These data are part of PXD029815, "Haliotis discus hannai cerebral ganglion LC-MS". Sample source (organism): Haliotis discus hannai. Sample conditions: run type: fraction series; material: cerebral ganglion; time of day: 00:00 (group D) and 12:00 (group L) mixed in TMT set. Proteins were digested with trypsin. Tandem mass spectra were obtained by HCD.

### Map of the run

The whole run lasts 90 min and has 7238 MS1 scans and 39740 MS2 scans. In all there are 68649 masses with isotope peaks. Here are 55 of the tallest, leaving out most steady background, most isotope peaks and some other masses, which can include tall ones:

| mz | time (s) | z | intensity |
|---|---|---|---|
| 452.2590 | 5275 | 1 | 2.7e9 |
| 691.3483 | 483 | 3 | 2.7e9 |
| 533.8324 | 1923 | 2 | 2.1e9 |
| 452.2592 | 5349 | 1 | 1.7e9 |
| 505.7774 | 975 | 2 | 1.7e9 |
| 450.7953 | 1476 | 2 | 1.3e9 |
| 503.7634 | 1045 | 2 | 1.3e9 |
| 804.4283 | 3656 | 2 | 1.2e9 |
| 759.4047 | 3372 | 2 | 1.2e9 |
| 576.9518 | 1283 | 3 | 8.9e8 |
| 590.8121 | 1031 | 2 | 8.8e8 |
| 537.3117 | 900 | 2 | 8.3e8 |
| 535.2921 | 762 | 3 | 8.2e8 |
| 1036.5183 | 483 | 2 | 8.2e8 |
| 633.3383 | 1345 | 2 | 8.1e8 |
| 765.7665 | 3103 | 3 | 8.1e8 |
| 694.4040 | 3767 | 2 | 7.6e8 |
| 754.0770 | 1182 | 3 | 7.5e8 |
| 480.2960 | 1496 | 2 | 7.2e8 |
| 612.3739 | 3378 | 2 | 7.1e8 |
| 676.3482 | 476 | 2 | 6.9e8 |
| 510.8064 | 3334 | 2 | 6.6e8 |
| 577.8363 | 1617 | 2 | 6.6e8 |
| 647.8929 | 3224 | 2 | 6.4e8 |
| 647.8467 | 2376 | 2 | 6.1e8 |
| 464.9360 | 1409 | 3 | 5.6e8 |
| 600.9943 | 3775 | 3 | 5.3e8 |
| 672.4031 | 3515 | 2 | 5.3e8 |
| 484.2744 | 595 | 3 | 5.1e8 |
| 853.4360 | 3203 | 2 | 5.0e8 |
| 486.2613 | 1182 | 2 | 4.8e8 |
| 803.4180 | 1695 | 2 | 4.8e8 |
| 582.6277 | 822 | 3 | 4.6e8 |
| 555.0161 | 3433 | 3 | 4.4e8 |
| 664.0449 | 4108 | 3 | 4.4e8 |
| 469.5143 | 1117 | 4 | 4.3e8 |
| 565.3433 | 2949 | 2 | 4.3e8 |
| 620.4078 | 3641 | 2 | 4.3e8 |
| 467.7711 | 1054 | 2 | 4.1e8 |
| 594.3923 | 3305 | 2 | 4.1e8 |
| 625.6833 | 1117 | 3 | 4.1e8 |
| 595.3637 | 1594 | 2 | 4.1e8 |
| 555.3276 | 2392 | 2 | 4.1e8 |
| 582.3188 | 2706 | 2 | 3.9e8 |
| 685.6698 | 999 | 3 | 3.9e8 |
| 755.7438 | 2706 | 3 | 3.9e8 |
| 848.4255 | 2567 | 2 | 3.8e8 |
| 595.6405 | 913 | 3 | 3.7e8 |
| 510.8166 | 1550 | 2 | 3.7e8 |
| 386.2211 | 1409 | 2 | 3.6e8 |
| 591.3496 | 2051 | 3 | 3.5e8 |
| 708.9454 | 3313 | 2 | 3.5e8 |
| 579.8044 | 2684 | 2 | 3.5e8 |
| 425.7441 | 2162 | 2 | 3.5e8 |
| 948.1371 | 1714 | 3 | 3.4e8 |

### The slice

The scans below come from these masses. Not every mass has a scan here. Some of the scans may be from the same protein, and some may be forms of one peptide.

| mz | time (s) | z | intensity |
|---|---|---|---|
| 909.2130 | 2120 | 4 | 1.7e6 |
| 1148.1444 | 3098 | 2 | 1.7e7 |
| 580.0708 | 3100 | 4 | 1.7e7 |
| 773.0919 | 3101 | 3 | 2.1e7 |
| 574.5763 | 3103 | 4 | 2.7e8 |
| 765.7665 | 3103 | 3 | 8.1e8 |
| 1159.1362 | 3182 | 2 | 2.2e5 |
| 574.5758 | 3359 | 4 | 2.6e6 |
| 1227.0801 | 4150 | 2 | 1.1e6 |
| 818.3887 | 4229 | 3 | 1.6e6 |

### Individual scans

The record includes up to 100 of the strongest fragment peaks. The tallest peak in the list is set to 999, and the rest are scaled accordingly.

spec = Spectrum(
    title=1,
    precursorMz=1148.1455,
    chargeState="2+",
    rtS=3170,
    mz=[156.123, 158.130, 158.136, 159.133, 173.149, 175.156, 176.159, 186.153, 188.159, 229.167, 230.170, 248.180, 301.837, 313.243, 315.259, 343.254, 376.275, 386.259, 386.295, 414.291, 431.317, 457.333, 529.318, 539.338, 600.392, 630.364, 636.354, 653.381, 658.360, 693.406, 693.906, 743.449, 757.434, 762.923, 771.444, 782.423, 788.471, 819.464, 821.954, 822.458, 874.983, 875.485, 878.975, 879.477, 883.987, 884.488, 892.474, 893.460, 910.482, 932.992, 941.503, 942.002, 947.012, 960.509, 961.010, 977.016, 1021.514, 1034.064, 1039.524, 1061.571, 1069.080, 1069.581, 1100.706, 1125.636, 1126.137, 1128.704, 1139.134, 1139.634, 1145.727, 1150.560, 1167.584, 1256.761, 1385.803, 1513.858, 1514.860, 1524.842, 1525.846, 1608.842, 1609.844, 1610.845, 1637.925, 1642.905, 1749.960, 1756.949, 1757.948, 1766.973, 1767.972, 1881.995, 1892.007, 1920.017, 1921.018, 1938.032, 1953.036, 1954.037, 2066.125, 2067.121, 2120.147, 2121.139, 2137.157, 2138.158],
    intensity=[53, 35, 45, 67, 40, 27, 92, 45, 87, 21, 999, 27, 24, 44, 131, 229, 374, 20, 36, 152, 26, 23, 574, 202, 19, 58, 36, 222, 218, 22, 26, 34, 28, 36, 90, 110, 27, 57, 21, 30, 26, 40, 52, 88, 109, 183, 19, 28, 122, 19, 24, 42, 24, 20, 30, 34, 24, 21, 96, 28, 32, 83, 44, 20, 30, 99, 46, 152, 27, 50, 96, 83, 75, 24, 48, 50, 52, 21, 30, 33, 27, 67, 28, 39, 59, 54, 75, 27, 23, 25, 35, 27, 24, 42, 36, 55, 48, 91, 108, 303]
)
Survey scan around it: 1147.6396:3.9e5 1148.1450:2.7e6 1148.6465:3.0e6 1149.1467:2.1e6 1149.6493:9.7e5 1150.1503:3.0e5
Annotated peaks: y1 +K[+229.1629] = 376.275, y2 +Y = 539.338, y3 +N = 653.381, y4 +E = 782.423, y5 +Q = 910.482, y6 +E = 1039.524, y7 +Q = 1167.584, y8 +K[+229.1629] = 1524.842, y8^2 = 762.923, y9 +L = 1637.925, y9^2 = 819.464, y10 +E = 1766.973, y10^2 = 883.987, y11 +D = 1881.995, y11^2 = 941.503, y12 +A = 1953.036, y12^2 = 977.016, b1 +[+229.1629]-L = 343.254, b2 +A = 414.291, b3 +D = 529.318, b4 +E = 658.360, b5 +L = 771.444, b6 +K[+229.1629] = 1128.704, b7 +Q = 1256.761, b8 +E = 1385.803, b8^2 = 693.406, b9 +Q = 1513.858, b9^2 = 757.434, b10 +E = 1642.905, b10^2 = 821.954, b11 +N = 1756.949, b11^2 = 878.975, b12 +Y = 1920.017, b12^2 = 960.509, y3-NH3 = 636.354, y5-H2O = 892.474, y5-NH3 = 893.460, y6-H2O = 1021.514, y7-NH3 = 1150.560, y10-H2O^2 = 874.983, y11-NH3^2 = 932.992, a1 = 315.259, a2 = 386.295, a4 = 630.364, a5 = 743.449, a6 = 1100.706, a12 = 1892.007, p-H2O^2 = 1139.134, p-NH3^2 = 1139.634, internal ELK[+229.1629] = 600.392, tag ion = 230.170, b8^2 isotope = 693.906, b10^2 isotope = 822.458, y10-H2O^2 isotope = 875.485, b11^2 isotope = 879.477, y10^2 isotope = 884.488, y11^2 isotope = 942.002, b12^2 isotope = 961.010, y8 isotope = 1525.846, b11 isotope = 1757.948, y10 isotope = 1767.972, b12 isotope = 1921.018, y12 isotope = 1954.037
Putative IDs: {"[+229.1629]-LADELK[+229.1629]QEQENYK[+229.1629]": "confident"}
Source protein: Paramyosin (A0A286QYA2, Haliotis discus)

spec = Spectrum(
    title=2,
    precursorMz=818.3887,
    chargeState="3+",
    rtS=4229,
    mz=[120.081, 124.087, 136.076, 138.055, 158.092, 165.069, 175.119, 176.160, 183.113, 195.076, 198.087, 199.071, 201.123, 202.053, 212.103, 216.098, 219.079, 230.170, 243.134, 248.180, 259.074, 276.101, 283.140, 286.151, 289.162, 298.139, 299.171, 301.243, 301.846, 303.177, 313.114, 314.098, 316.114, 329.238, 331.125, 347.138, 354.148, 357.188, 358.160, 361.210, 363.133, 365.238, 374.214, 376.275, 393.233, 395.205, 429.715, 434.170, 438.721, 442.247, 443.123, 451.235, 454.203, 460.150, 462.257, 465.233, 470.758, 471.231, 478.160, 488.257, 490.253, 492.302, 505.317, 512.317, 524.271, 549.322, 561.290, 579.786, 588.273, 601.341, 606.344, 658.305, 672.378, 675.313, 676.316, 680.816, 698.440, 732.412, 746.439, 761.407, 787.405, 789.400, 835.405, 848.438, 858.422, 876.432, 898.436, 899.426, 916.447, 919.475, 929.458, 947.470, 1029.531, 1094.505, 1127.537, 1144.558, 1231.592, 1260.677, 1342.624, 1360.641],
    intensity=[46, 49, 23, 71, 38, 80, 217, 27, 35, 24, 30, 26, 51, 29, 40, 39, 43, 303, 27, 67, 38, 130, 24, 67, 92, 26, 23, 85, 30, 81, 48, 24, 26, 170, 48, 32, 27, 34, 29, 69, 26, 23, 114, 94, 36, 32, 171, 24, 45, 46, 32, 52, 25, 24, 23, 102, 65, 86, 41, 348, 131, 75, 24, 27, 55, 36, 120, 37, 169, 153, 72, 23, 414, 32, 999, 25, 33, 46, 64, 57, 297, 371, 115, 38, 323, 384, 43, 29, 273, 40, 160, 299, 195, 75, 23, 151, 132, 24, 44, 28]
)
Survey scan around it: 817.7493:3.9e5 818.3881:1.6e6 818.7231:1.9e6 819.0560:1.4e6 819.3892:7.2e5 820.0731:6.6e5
Annotated peaks: y1 +R = 175.119, y2 +Q = 303.177, y3 +A = 374.214, y4 +N = 488.257, y5 +I = 601.341, y6 +A = 672.378, y7 +D = 787.405, y8 +E = 916.447, y9 +L = 1029.531, y10 +D = 1144.558, y11 +S = 1231.592, b1 +[+229.1629]-M = 361.210, b2 +E = 490.253, b3 +A = 561.290, b4 +D = 676.316, b5 +I = 789.400, b6 +S = 876.432, b7 +A = 947.470, b8 +M[+15.9949] = 1094.505, y1-NH3 = 158.092, y2-NH3 = 286.151, y3-NH3 = 357.188, y4-NH3 = 471.231, y8-H2O = 898.436, y8-NH3 = 899.426, y10-NH3 = 1127.537, y12-NH3 = 1342.624, b4-H2O = 658.305, b6-H2O = 858.422, b7-H2O = 929.458, a2 = 462.257, a5 = 761.407, a6 = 848.438, a7 = 919.475, internal IS-H2O = 183.113, internal QS-H2O = 198.087, internal IS = 201.123, internal QS = 216.098, internal AM[+15.9949] = 219.079, internal LE = 243.134, internal M[+15.9949]Q = 276.101, internal AIN = 299.171, internal QSD-H2O = 313.114, internal EAD = 316.114, internal QSD = 331.125, internal AM[+15.9949]Q = 347.138, internal DLE = 358.160, internal M[+15.9949]QS = 363.133, internal SAM[+15.9949]Q = 434.170, internal M[+15.9949]QSD = 478.160, tag ion = 230.170
Putative IDs: {"[+229.1629]-MEADISAM[+15.9949]QSDLEDAINAQR": "confident"}
Source protein: Paramyosin (A0A286QYA2, Haliotis discus)

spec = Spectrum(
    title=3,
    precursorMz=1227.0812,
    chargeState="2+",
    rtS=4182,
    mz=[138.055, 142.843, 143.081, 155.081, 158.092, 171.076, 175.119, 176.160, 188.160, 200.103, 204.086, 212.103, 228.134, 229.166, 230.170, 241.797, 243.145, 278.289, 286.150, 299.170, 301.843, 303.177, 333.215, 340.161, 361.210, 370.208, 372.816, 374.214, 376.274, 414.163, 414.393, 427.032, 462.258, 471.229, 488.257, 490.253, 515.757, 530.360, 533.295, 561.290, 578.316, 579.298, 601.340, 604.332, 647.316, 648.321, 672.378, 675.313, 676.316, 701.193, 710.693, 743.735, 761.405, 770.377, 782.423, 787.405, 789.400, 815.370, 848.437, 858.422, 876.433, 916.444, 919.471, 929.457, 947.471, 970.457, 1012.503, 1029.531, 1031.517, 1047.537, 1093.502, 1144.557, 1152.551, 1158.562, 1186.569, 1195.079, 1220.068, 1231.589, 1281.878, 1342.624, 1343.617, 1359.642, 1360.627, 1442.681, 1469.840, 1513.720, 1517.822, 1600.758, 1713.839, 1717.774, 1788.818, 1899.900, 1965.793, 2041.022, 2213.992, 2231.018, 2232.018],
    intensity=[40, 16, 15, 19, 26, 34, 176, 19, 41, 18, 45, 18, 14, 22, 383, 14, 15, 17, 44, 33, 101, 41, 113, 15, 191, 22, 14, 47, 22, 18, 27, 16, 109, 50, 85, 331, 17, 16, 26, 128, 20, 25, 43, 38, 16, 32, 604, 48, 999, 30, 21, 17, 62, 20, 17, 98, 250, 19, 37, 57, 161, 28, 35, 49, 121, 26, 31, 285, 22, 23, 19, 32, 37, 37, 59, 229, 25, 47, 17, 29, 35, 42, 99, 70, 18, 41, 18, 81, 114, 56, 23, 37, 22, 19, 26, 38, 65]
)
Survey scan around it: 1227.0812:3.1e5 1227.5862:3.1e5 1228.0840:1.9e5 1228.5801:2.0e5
Same neutral mass as scan 2, at another charge. The peaks in common include that scan's y4, y5, y6, y7, y8, y9, y10 and y11.
Annotated peaks: y1 +R = 175.119, y2 +Q = 303.177, y3 +A = 374.214, y4 +N = 488.257, y5 +I = 601.340, y6 +A = 672.378, y7 +D = 787.405, y8 +E = 916.444, y9 +L = 1029.531, y10 +D = 1144.557, y11 +S = 1231.589, y12 +Q = 1359.642, b1 +[+229.1629]-M = 361.210, b2 +E = 490.253, b3 +A = 561.290, b4 +D = 676.316, b5 +I = 789.400, b6 +S = 876.433, b7 +A = 947.471, y1-NH3 = 158.092, y2-NH3 = 286.150, y4-NH3 = 471.229, y7-NH3 = 770.377, y9-NH3 = 1012.503, y12-NH3 = 1342.624, y13-CH4SO = 1442.681, y14-CH4SO = 1513.720, y15-CH4SO = 1600.758, y16-CH4SO = 1713.839, y18-CH4SO = 1899.900, b6-H2O = 858.422, b7-H2O = 929.457, b9-CH4SO = 1158.562, b11-CH4SO = 1360.627, b14-CH4SO = 1717.774, b15-CH4SO = 1788.818, a1 = 333.215, a2 = 462.258, a3 = 533.295, a4 = 648.321, a5 = 761.405, a6 = 848.437, a7 = 919.471, p-CH4SO^2 = 1195.079, internal AQ = 200.103, internal IN = 228.134, internal AIN = 299.170, internal AINA = 370.208, tag ion = 230.170, y12-NH3 isotope = 1343.617
Putative IDs: {"[+229.1629]-MEADISAM[+15.9949]QSDLEDAINAQR": "confident"}
Source protein: Paramyosin (A0A286QYA2, Haliotis discus)

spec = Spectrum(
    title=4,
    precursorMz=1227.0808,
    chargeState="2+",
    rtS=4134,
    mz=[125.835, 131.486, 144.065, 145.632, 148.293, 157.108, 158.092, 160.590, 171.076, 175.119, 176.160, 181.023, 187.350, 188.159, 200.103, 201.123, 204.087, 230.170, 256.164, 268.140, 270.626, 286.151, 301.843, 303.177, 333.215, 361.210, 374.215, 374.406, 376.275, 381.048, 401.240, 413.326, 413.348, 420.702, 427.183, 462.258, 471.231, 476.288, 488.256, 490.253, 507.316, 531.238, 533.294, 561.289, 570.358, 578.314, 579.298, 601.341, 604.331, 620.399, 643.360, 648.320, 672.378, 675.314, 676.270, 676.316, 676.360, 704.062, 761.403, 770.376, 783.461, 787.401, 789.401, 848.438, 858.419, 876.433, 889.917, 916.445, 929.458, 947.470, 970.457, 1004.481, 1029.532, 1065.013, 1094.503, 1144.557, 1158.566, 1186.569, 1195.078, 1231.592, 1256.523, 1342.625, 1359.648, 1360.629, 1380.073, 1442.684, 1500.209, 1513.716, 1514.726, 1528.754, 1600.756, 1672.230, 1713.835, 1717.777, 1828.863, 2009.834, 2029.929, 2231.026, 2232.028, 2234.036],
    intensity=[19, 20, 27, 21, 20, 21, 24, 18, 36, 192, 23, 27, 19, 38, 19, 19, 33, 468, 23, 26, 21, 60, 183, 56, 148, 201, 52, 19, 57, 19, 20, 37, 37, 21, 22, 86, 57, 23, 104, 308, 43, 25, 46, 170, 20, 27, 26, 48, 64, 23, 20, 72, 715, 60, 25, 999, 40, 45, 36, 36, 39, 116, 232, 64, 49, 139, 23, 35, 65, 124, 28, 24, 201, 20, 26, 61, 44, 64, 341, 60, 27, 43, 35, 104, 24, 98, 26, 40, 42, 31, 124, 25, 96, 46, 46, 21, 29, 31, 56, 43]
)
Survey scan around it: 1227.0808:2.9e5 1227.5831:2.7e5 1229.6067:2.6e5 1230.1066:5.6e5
The same precursor as scan 3. The peaks in common include scan 3's y5, y6, y7, y8, y9, y10, y11 and y12.
Annotated peaks: y1 +R = 175.119, y2 +Q = 303.177, y3 +A = 374.215, y4 +N = 488.256, y5 +I = 601.341, y6 +A = 672.378, y7 +D = 787.401, y8 +E = 916.445, y9 +L = 1029.532, y10 +D = 1144.557, y11 +S = 1231.592, y12 +Q = 1359.648, b1 +[+229.1629]-M = 361.210, b2 +E = 490.253, b3 +A = 561.289, b4 +D = 676.316, b5 +I = 789.401, b6 +S = 876.433, b7 +A = 947.470, b8 +M[+15.9949] = 1094.503, y1-H2O = 157.108, y1-NH3 = 158.092, y2-NH3 = 286.151, y4-NH3 = 471.231, y7-NH3 = 770.376, y12-NH3 = 1342.625, y13-CH4SO = 1442.684, y14-CH4SO = 1513.716, y15-CH4SO = 1600.756, y16-CH4SO = 1713.835, y17-CH4SO = 1828.863, b6-H2O = 858.419, b7-H2O = 929.458, b9-CH4SO = 1158.566, b11-CH4SO = 1360.629, b14-CH4SO = 1717.777, a1 = 333.215, a2 = 462.258, a3 = 533.294, a4 = 648.320, a5 = 761.403, a6 = 848.438, p-CH4SO^2 = 1195.078, internal AQ = 200.103, internal IS = 201.123, tag ion = 230.170, y14-CH4SO isotope = 1514.726
Putative IDs: {"[+229.1629]-MEADISAM[+15.9949]QSDLEDAINAQR": "confident"}
Source protein: Paramyosin (A0A286QYA2, Haliotis discus)

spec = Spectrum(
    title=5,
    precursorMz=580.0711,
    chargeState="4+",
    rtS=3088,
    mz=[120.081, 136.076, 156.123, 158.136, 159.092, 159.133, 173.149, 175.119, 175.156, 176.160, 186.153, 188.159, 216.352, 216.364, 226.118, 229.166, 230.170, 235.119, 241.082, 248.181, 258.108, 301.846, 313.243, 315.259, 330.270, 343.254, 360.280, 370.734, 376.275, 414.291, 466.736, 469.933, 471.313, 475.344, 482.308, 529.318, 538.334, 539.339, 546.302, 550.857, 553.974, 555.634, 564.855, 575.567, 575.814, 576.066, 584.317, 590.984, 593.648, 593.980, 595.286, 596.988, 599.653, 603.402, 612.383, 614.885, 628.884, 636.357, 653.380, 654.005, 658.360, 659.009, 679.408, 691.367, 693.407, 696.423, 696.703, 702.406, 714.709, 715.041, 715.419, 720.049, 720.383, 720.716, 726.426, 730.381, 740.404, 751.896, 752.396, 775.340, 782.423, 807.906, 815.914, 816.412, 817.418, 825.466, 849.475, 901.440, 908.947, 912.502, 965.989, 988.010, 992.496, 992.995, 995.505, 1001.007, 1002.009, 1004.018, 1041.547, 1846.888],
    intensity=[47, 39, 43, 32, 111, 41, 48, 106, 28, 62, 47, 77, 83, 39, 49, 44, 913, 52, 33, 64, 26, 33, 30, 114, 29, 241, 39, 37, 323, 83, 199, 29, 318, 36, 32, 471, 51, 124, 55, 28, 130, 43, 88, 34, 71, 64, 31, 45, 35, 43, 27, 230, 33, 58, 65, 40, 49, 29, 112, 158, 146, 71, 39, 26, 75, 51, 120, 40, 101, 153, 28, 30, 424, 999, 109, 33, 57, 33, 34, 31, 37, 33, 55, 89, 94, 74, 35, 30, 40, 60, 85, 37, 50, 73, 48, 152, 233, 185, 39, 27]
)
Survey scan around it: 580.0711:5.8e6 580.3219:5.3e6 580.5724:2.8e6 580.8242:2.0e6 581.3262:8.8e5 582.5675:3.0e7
Against scan 1, this peptide measures about 21.98 Da heavier. The peaks in common include scan 1's b1, b2, b3, b4, b8^2, y1, y2 and y3. Shifted by that mass, divided by the ion's charge: that scan's y12^2 to 988.010.
Annotated peaks: y1 +K[+229.1629] = 376.275, y2 +Y = 539.339, y3 +N = 653.380, y5^2 +QE[+21.9819] = 466.736, y7^2 +QE = 595.286, y9^3 +LK[+229.1629] = 553.974, y10^3 +E = 596.988, y12^2 +AD = 988.010, y12^3 = 659.009, b1 +[+229.1629]-L = 343.254, b2 +A = 414.291, b3 +D = 529.318, b4 +E = 658.360, b6^2 +LK[+229.1629] = 564.855, b7^2 +Q = 628.884, b8^2 +E = 693.407, y3-NH3 = 636.357, a1 = 315.259, p-H2O^4 = 575.567, p-NH3^4 = 575.814, internal DELK[+229.1629] = 715.419, immonium Y = 136.076, tag ion = 230.170, p-NH3^4 isotope = 576.066
Putative IDs: {"[+229.1629]-LADELK[+229.1629]QEQENYK[+229.1629], carrying a sodium ion in place of a proton (+21.982 Da) at an undetermined site": "probable"}
Source protein: Paramyosin (A0A286QYA2, Haliotis discus)

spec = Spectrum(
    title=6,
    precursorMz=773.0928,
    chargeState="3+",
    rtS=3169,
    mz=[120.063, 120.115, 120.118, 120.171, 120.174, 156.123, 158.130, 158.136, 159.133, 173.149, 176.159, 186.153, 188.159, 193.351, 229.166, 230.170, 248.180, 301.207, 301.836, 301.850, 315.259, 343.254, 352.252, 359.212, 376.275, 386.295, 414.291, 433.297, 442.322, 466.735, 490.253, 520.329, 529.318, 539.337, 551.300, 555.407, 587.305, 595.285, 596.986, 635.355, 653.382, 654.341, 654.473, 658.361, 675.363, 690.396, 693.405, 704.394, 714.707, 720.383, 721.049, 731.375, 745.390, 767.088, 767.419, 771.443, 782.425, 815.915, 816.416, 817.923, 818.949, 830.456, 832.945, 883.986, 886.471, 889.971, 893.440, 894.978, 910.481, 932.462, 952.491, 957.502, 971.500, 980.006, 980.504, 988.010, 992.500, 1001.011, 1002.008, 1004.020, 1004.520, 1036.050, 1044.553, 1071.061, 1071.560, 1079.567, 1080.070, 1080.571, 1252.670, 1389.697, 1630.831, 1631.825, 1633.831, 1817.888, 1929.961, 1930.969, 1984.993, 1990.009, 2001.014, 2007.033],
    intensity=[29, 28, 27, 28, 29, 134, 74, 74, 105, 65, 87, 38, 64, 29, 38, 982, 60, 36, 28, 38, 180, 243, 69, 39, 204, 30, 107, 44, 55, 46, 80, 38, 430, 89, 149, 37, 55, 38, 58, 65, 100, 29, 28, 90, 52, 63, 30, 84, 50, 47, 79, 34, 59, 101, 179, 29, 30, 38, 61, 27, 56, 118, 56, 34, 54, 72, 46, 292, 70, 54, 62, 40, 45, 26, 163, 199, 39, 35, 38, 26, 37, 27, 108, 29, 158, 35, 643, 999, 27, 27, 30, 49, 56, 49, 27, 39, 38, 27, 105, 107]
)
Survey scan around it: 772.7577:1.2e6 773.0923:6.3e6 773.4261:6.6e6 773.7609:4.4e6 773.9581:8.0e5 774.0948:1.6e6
The same neutral mass as scan 5, in a different charge state. Recurring here: scan 5's b8^2, y1, y2, y3, y5^2, y7^2, y10^3 and y12^2.
Annotated peaks: y1 +K[+229.1629] = 376.275, y2 +Y = 539.337, y3 +N = 653.382, y5 +QE[+21.9819] = 932.462, y5^2 = 466.735, y7^2 +QE = 595.285, y9^2 +LK[+229.1629] = 830.456, y10^2 +E = 894.978, y10^3 = 596.986, y11^2 +D = 952.491, y12^2 +A = 988.010, b1 +[+229.1629]-L = 343.254, b2 +A = 414.291, b3 +D = 529.318, b4 +E = 658.361, b5 +L = 771.443, b8^2 +K[+229.1629]QE = 693.405, b10^2 +QE[+21.9819] = 832.945, b11^2 +N = 889.971, b12^2 +Y = 971.500, y10-NH3^2 = 886.471, a1 = 315.259, a2 = 386.295, p-H2O^3 = 767.088, p-NH3^3 = 767.419, tag ion = 230.170
Putative IDs: {"[+229.1629]-LADELK[+229.1629]QEQENYK[+229.1629] with a sodium ion in place of a proton (+21.982 Da) (unlocalised)": "probable"}
Source protein: Paramyosin (A0A286QYA2, Haliotis discus)

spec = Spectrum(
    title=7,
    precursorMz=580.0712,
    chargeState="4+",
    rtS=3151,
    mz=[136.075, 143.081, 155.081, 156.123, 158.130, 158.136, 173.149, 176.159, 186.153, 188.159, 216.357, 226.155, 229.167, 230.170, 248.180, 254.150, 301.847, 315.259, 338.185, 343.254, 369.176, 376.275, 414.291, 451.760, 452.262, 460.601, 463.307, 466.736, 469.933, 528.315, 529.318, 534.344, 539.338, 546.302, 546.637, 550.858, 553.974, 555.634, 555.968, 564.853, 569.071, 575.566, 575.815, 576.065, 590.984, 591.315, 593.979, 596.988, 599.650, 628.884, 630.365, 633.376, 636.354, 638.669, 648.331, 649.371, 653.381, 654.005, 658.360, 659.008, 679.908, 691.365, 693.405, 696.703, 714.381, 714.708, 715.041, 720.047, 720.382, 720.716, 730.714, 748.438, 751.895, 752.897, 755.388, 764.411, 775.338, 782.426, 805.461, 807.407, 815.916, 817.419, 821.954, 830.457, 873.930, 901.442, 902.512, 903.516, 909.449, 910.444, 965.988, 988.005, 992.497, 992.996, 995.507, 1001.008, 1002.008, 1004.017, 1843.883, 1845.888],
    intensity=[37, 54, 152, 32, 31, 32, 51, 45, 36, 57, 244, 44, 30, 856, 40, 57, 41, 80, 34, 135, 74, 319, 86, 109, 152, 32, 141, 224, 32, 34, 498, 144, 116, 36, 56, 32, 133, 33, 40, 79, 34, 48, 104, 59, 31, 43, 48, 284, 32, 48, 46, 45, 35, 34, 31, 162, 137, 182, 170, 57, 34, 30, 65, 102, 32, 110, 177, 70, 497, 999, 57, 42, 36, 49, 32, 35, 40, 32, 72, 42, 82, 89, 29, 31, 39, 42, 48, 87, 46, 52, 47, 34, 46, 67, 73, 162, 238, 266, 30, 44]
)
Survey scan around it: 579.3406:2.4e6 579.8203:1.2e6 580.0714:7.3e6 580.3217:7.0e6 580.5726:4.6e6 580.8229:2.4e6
The same precursor as scan 5. The peaks in common include scan 5's y1, y2, y3, y5^2, y9^3, y10^3, y12^2 and y12^3.
Annotated peaks: y1 +K[+229.1629] = 376.275, y2 +Y = 539.338, y3 +N = 653.381, y5^2 +QE[+21.9819] = 466.736, y9^2 = 830.457, y9^3 = 553.974, y10^3 +E = 596.988, y12^2 +AD = 988.005, y12^3 = 659.008, b1 +[+229.1629]-L = 343.254, b2 +A = 414.291, b3 +D = 529.318, b4 +E = 658.360, b6^2 +LK[+229.1629] = 564.853, b7^2 +Q = 628.884, b8^2 +E = 693.405, y3-NH3 = 636.354, a1 = 315.259, a4 = 630.365, p-H2O^4 = 575.566, p-NH3^4 = 575.815, immonium Y = 136.075, tag ion = 230.170, p-NH3^4 isotope = 576.065
Putative IDs: {"[+229.1629]-LADELK[+229.1629]QEQENYK[+229.1629] with a sodium ion in place of a proton (+21.982 Da); the site is not settled": "probable"}
Source protein: Paramyosin (A0A286QYA2, Haliotis discus)

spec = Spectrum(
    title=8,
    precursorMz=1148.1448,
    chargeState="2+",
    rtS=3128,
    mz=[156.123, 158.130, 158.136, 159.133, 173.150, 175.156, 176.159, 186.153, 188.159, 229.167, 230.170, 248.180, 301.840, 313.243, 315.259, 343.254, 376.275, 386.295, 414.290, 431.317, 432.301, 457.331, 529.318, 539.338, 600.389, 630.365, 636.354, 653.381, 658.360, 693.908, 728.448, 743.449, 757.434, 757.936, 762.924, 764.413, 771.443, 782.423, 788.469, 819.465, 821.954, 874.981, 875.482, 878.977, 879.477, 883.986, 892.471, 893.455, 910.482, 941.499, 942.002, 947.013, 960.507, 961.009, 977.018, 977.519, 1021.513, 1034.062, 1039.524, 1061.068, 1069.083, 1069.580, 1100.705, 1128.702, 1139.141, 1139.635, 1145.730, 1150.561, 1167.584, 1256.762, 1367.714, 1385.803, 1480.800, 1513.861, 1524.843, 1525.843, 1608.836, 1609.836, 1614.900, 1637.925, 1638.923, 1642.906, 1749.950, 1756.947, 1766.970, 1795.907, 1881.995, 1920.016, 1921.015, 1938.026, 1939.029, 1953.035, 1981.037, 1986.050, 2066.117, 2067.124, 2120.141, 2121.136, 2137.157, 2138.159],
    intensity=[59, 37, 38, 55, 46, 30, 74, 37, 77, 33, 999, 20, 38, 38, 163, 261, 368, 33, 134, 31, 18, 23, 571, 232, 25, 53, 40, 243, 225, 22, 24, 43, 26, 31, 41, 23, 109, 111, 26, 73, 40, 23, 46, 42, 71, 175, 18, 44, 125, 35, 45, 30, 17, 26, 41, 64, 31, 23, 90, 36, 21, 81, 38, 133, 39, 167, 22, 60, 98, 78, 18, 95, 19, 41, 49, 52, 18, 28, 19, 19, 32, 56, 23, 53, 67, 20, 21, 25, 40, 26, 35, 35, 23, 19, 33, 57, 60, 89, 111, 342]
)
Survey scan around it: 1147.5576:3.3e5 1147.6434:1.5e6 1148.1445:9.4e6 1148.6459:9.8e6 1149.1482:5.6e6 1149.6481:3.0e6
The same precursor as scan 1. Recurring here: scan 1's y9, y9^2, y10, y10^2, y11, y11^2, y12 and y12^2.
Annotated peaks: y1 +K[+229.1629] = 376.275, y2 +Y = 539.338, y3 +N = 653.381, y4 +E = 782.423, y5 +Q = 910.482, y6 +E = 1039.524, y7 +Q = 1167.584, y8 +K[+229.1629] = 1524.843, y8^2 = 762.924, y9 +L = 1637.925, y9^2 = 819.465, y10 +E = 1766.970, y10^2 = 883.986, y11 +D = 1881.995, y11^2 = 941.499, y12 +A = 1953.035, y12^2 = 977.018, b1 +[+229.1629]-L = 343.254, b2 +A = 414.290, b3 +D = 529.318, b4 +E = 658.360, b5 +L = 771.443, b6 +K[+229.1629] = 1128.702, b7 +Q = 1256.762, b8 +E = 1385.803, b9 +Q = 1513.861, b9^2 = 757.434, b10 +E = 1642.906, b10^2 = 821.954, b11 +N = 1756.947, b11^2 = 878.977, b12 +Y = 1920.016, b12^2 = 960.507, y3-NH3 = 636.354, y4-H2O = 764.413, y5-H2O = 892.471, y5-NH3 = 893.455, y6-H2O = 1021.513, y7-NH3 = 1150.561, y10-NH3 = 1749.950, y10-H2O^2 = 874.981, y10-NH3^2 = 875.482, a1 = 315.259, a2 = 386.295, a4 = 630.365, a5 = 743.449, a6 = 1100.705, a10 = 1614.900, p-H2O^2 = 1139.141, p-NH3^2 = 1139.635, internal ELK[+229.1629] = 600.389, internal ELK[+229.1629]Q = 728.448, tag ion = 230.170, b9^2 isotope = 757.936, b11^2 isotope = 879.477, y11^2 isotope = 942.002, b12^2 isotope = 961.009, y12^2 isotope = 977.519, y8 isotope = 1525.843, y9 isotope = 1638.923, b12 isotope = 1921.015
Putative IDs: {"[+229.1629]-LADELK[+229.1629]QEQENYK[+229.1629]": "confident"}
Source protein: Paramyosin (A0A286QYA2, Haliotis discus)

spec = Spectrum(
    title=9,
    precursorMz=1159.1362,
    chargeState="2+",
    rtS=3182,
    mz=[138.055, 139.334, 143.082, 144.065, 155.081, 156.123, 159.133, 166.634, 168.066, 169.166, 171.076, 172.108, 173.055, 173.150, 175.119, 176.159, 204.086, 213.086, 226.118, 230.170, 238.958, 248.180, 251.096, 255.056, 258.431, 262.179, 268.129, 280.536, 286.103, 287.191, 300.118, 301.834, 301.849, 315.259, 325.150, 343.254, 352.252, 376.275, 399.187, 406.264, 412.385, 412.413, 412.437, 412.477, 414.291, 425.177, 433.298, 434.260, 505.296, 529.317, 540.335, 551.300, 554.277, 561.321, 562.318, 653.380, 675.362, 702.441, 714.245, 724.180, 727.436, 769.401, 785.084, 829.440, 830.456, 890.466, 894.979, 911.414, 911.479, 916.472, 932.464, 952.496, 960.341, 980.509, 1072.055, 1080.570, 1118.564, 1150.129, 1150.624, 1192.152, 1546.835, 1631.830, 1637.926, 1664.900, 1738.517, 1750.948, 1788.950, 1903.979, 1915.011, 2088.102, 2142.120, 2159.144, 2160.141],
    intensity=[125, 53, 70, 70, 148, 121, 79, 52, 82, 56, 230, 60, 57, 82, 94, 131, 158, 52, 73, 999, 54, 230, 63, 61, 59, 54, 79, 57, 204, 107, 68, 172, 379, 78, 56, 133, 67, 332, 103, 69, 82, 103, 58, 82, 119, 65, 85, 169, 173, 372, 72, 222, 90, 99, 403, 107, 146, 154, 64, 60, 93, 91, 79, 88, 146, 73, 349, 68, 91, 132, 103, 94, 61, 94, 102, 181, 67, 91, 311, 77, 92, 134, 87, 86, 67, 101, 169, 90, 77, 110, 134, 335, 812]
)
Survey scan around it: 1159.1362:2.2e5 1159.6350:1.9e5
The same neutral mass as scan 6, in a different charge state and at about the same time. Recurring here: scan 6's b2, b3, y1, y3, y5, y9^2, y10^2 and y11^2.
Annotated peaks: y1 +K[+229.1629] = 376.275, y3 +NY = 653.380, y5 +QE[+21.9819] = 932.464, y8 +K[+229.1629]QE = 1546.835, y9^2 +L = 830.456, y10 +E = 1788.950, y10^2 = 894.979, y11 +D = 1903.979, y11^2 = 952.496, b1 +[+229.1629]-L = 343.254, b2 +A = 414.291, b3 +D = 529.317, b10 = 1664.900, a1 = 315.259, p-H2O^2 = 1150.129, p-NH3^2 = 1150.624, tag ion = 230.170
Putative IDs: {"[+229.1629]-LADELK[+229.1629]QEQENYK[+229.1629] with a sodium ion in place of a proton (+21.982 Da); the site is not settled": "probable"}
Source protein: Paramyosin (A0A286QYA2, Haliotis discus)

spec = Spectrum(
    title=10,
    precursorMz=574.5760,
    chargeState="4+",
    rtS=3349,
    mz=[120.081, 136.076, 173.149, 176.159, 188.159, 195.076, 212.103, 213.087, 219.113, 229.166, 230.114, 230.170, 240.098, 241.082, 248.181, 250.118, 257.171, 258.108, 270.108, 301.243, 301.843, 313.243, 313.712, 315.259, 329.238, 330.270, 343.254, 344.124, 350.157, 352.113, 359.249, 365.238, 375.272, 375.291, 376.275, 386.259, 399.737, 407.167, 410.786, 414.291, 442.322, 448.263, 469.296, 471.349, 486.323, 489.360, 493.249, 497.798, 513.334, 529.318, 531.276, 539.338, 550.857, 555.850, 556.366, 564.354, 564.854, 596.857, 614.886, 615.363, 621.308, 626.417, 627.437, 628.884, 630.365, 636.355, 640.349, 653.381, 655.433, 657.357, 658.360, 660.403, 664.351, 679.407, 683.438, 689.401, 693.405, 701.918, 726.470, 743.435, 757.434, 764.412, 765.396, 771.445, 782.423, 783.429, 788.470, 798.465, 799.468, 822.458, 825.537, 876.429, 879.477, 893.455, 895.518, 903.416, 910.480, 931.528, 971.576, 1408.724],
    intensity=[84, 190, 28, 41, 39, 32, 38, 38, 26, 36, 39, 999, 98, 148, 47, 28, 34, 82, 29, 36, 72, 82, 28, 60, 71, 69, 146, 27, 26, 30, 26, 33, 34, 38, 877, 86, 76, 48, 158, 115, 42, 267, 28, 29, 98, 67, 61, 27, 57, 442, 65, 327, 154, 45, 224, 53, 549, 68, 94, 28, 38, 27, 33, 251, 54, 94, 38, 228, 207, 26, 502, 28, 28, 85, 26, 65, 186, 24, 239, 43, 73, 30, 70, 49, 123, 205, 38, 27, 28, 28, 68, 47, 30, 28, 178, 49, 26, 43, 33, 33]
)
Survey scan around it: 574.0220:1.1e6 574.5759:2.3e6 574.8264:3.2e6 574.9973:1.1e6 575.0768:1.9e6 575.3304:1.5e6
Same neutral mass as scan 8, at another charge, but 4 min later. Shared peaks include scan 8's b4, b5, b9^2, y1, y2, y3, y4 and y5.
Annotated peaks: y1 +K[+229.1629] = 376.275, y2 +Y = 539.338, y3 +N = 653.381, y4 +E = 782.423, y5 +Q = 910.480, b1 +[+229.1629]-L = 343.254, b2 +A = 414.291, b3 +D = 529.318, b4 +E = 658.360, b5 +L = 771.445, b6^2 +K[+229.1629] = 564.854, b7^2 +Q = 628.884, b8^2 +E = 693.405, b9^2 +Q = 757.434, y1-NH3 = 359.249, y3-NH3 = 636.355, y4-H2O = 764.412, y4-NH3 = 765.396, y5-NH3 = 893.455, b4-H2O = 640.349, b6-H2O^2 = 555.850, a1 = 315.259, a4 = 630.365, internal QE-CO = 230.114, internal QE-H2O = 240.098, internal QE = 258.108, internal LK[+229.1629] = 471.349, internal K[+229.1629]Q = 486.323, internal K[+229.1629]QE = 615.363, immonium Y = 136.076, tag ion = 230.170
Putative IDs: {"[+229.1629]-LADELK[+229.1629]QEQENYK[+229.1629]": "confident"}
Source protein: Paramyosin (A0A286QYA2, Haliotis discus)

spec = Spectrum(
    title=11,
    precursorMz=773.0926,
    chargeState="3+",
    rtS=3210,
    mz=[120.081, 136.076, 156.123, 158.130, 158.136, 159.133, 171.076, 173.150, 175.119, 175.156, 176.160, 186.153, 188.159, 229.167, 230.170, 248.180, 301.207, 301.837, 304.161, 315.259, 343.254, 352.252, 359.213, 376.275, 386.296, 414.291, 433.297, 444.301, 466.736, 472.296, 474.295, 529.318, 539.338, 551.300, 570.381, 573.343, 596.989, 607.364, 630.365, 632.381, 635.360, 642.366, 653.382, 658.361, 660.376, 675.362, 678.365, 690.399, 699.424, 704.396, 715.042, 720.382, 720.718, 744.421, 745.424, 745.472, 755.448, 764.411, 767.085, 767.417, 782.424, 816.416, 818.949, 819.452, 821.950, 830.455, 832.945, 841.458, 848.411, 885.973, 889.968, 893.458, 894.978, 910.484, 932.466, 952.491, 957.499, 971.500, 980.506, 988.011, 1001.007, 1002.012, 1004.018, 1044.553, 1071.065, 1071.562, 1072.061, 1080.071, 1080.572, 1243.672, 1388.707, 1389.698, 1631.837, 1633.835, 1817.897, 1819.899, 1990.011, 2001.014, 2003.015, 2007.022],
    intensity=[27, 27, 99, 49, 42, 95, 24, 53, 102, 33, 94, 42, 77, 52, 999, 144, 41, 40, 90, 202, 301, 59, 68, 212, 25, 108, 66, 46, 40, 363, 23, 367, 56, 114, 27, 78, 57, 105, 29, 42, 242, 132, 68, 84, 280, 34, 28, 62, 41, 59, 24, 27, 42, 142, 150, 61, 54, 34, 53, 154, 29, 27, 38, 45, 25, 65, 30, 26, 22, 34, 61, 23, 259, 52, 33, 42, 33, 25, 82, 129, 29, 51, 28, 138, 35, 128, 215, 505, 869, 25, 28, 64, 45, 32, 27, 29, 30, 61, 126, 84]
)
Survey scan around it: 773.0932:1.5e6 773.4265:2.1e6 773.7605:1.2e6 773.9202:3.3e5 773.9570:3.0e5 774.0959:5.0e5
Same neutral mass as scan 7, at another charge. A modification may sit on another residue here, which would move the fragments between the two sites. Recurring here: scan 7's b3, b4, y1, y2, y3, y9^2, y10^3 and y12^2.
Annotated peaks: y1 +K[+229.1629] = 376.275, y2 +Y = 539.338, y3 +N = 653.382, y4 +E = 782.424, y5 +Q = 910.484, y9^2 = 830.455, y10^2 +E = 894.978, y10^3 = 596.989, y11^2 +D = 952.491, y12^2 +A = 988.011, b1 +[+229.1629]-L = 343.254, b2 +A = 414.291, b3 +D = 529.318, b4 +E = 658.361, b8^2 = 704.396, b10^2 +QE = 832.945, b11^2 +N = 889.968, b12^2 +Y = 971.500, y4-H2O = 764.411, y5-NH3 = 893.458, y9-NH3^2 = 821.950, y10-H2O^2 = 885.973, a1 = 315.259, a2 = 386.296, a4 = 630.365, p-H2O^3 = 767.085, p-NH3^3 = 767.417, immonium Y = 136.076, tag ion = 230.170
Putative IDs: {"[+229.1629]-LADELK[+229.1629]QEQENYK[+229.1629] + a sodium ion in place of a proton (+21.982 Da) (site open)": "probable"}
Source protein: Paramyosin (A0A286QYA2, Haliotis discus)

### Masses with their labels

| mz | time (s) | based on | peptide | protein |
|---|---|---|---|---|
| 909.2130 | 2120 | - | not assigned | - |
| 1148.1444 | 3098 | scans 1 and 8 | [+229.1629]-LADELK[+229.1629]QEQENYK[+229.1629] | Paramyosin (A0A286QYA2) |
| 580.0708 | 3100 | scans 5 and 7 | [+229.1629]-LADELK[+229.1629]QEQENYK[+229.1629], carrying a sodium ion in place of a proton (+21.982 Da) at an undetermined site | Paramyosin (A0A286QYA2) |
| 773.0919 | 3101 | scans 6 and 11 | [+229.1629]-LADELK[+229.1629]QEQENYK[+229.1629] with a sodium ion in place of a proton (+21.982 Da) (unlocalised) | Paramyosin (A0A286QYA2) |
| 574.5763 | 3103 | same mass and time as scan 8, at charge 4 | [+229.1629]-LADELK[+229.1629]QEQENYK[+229.1629] | Paramyosin (A0A286QYA2) |
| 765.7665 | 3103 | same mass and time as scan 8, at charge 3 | [+229.1629]-LADELK[+229.1629]QEQENYK[+229.1629] | Paramyosin (A0A286QYA2) |
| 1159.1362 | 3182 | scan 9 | [+229.1629]-LADELK[+229.1629]QEQENYK[+229.1629] and a sodium ion in place of a proton (+21.982 Da), position not fixed by the fragments | Paramyosin (A0A286QYA2) |
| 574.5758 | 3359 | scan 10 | [+229.1629]-LADELK[+229.1629]QEQENYK[+229.1629] | Paramyosin (A0A286QYA2) |
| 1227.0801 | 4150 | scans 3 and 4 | [+229.1629]-MEADISAM[+15.9949]QSDLEDAINAQR | Paramyosin (A0A286QYA2) |
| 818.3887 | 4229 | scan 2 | [+229.1629]-MEADISAM[+15.9949]QSDLEDAINAQR | Paramyosin (A0A286QYA2) |

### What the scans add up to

- Scans 1, 2, 3, 4, 5, 6, 7, 8, 9, 10 and 11: 2 peptides of Paramyosin (A0A286QYA2, Haliotis discus). These scans cover residues 653-672 and 688-700 of its 860 residues.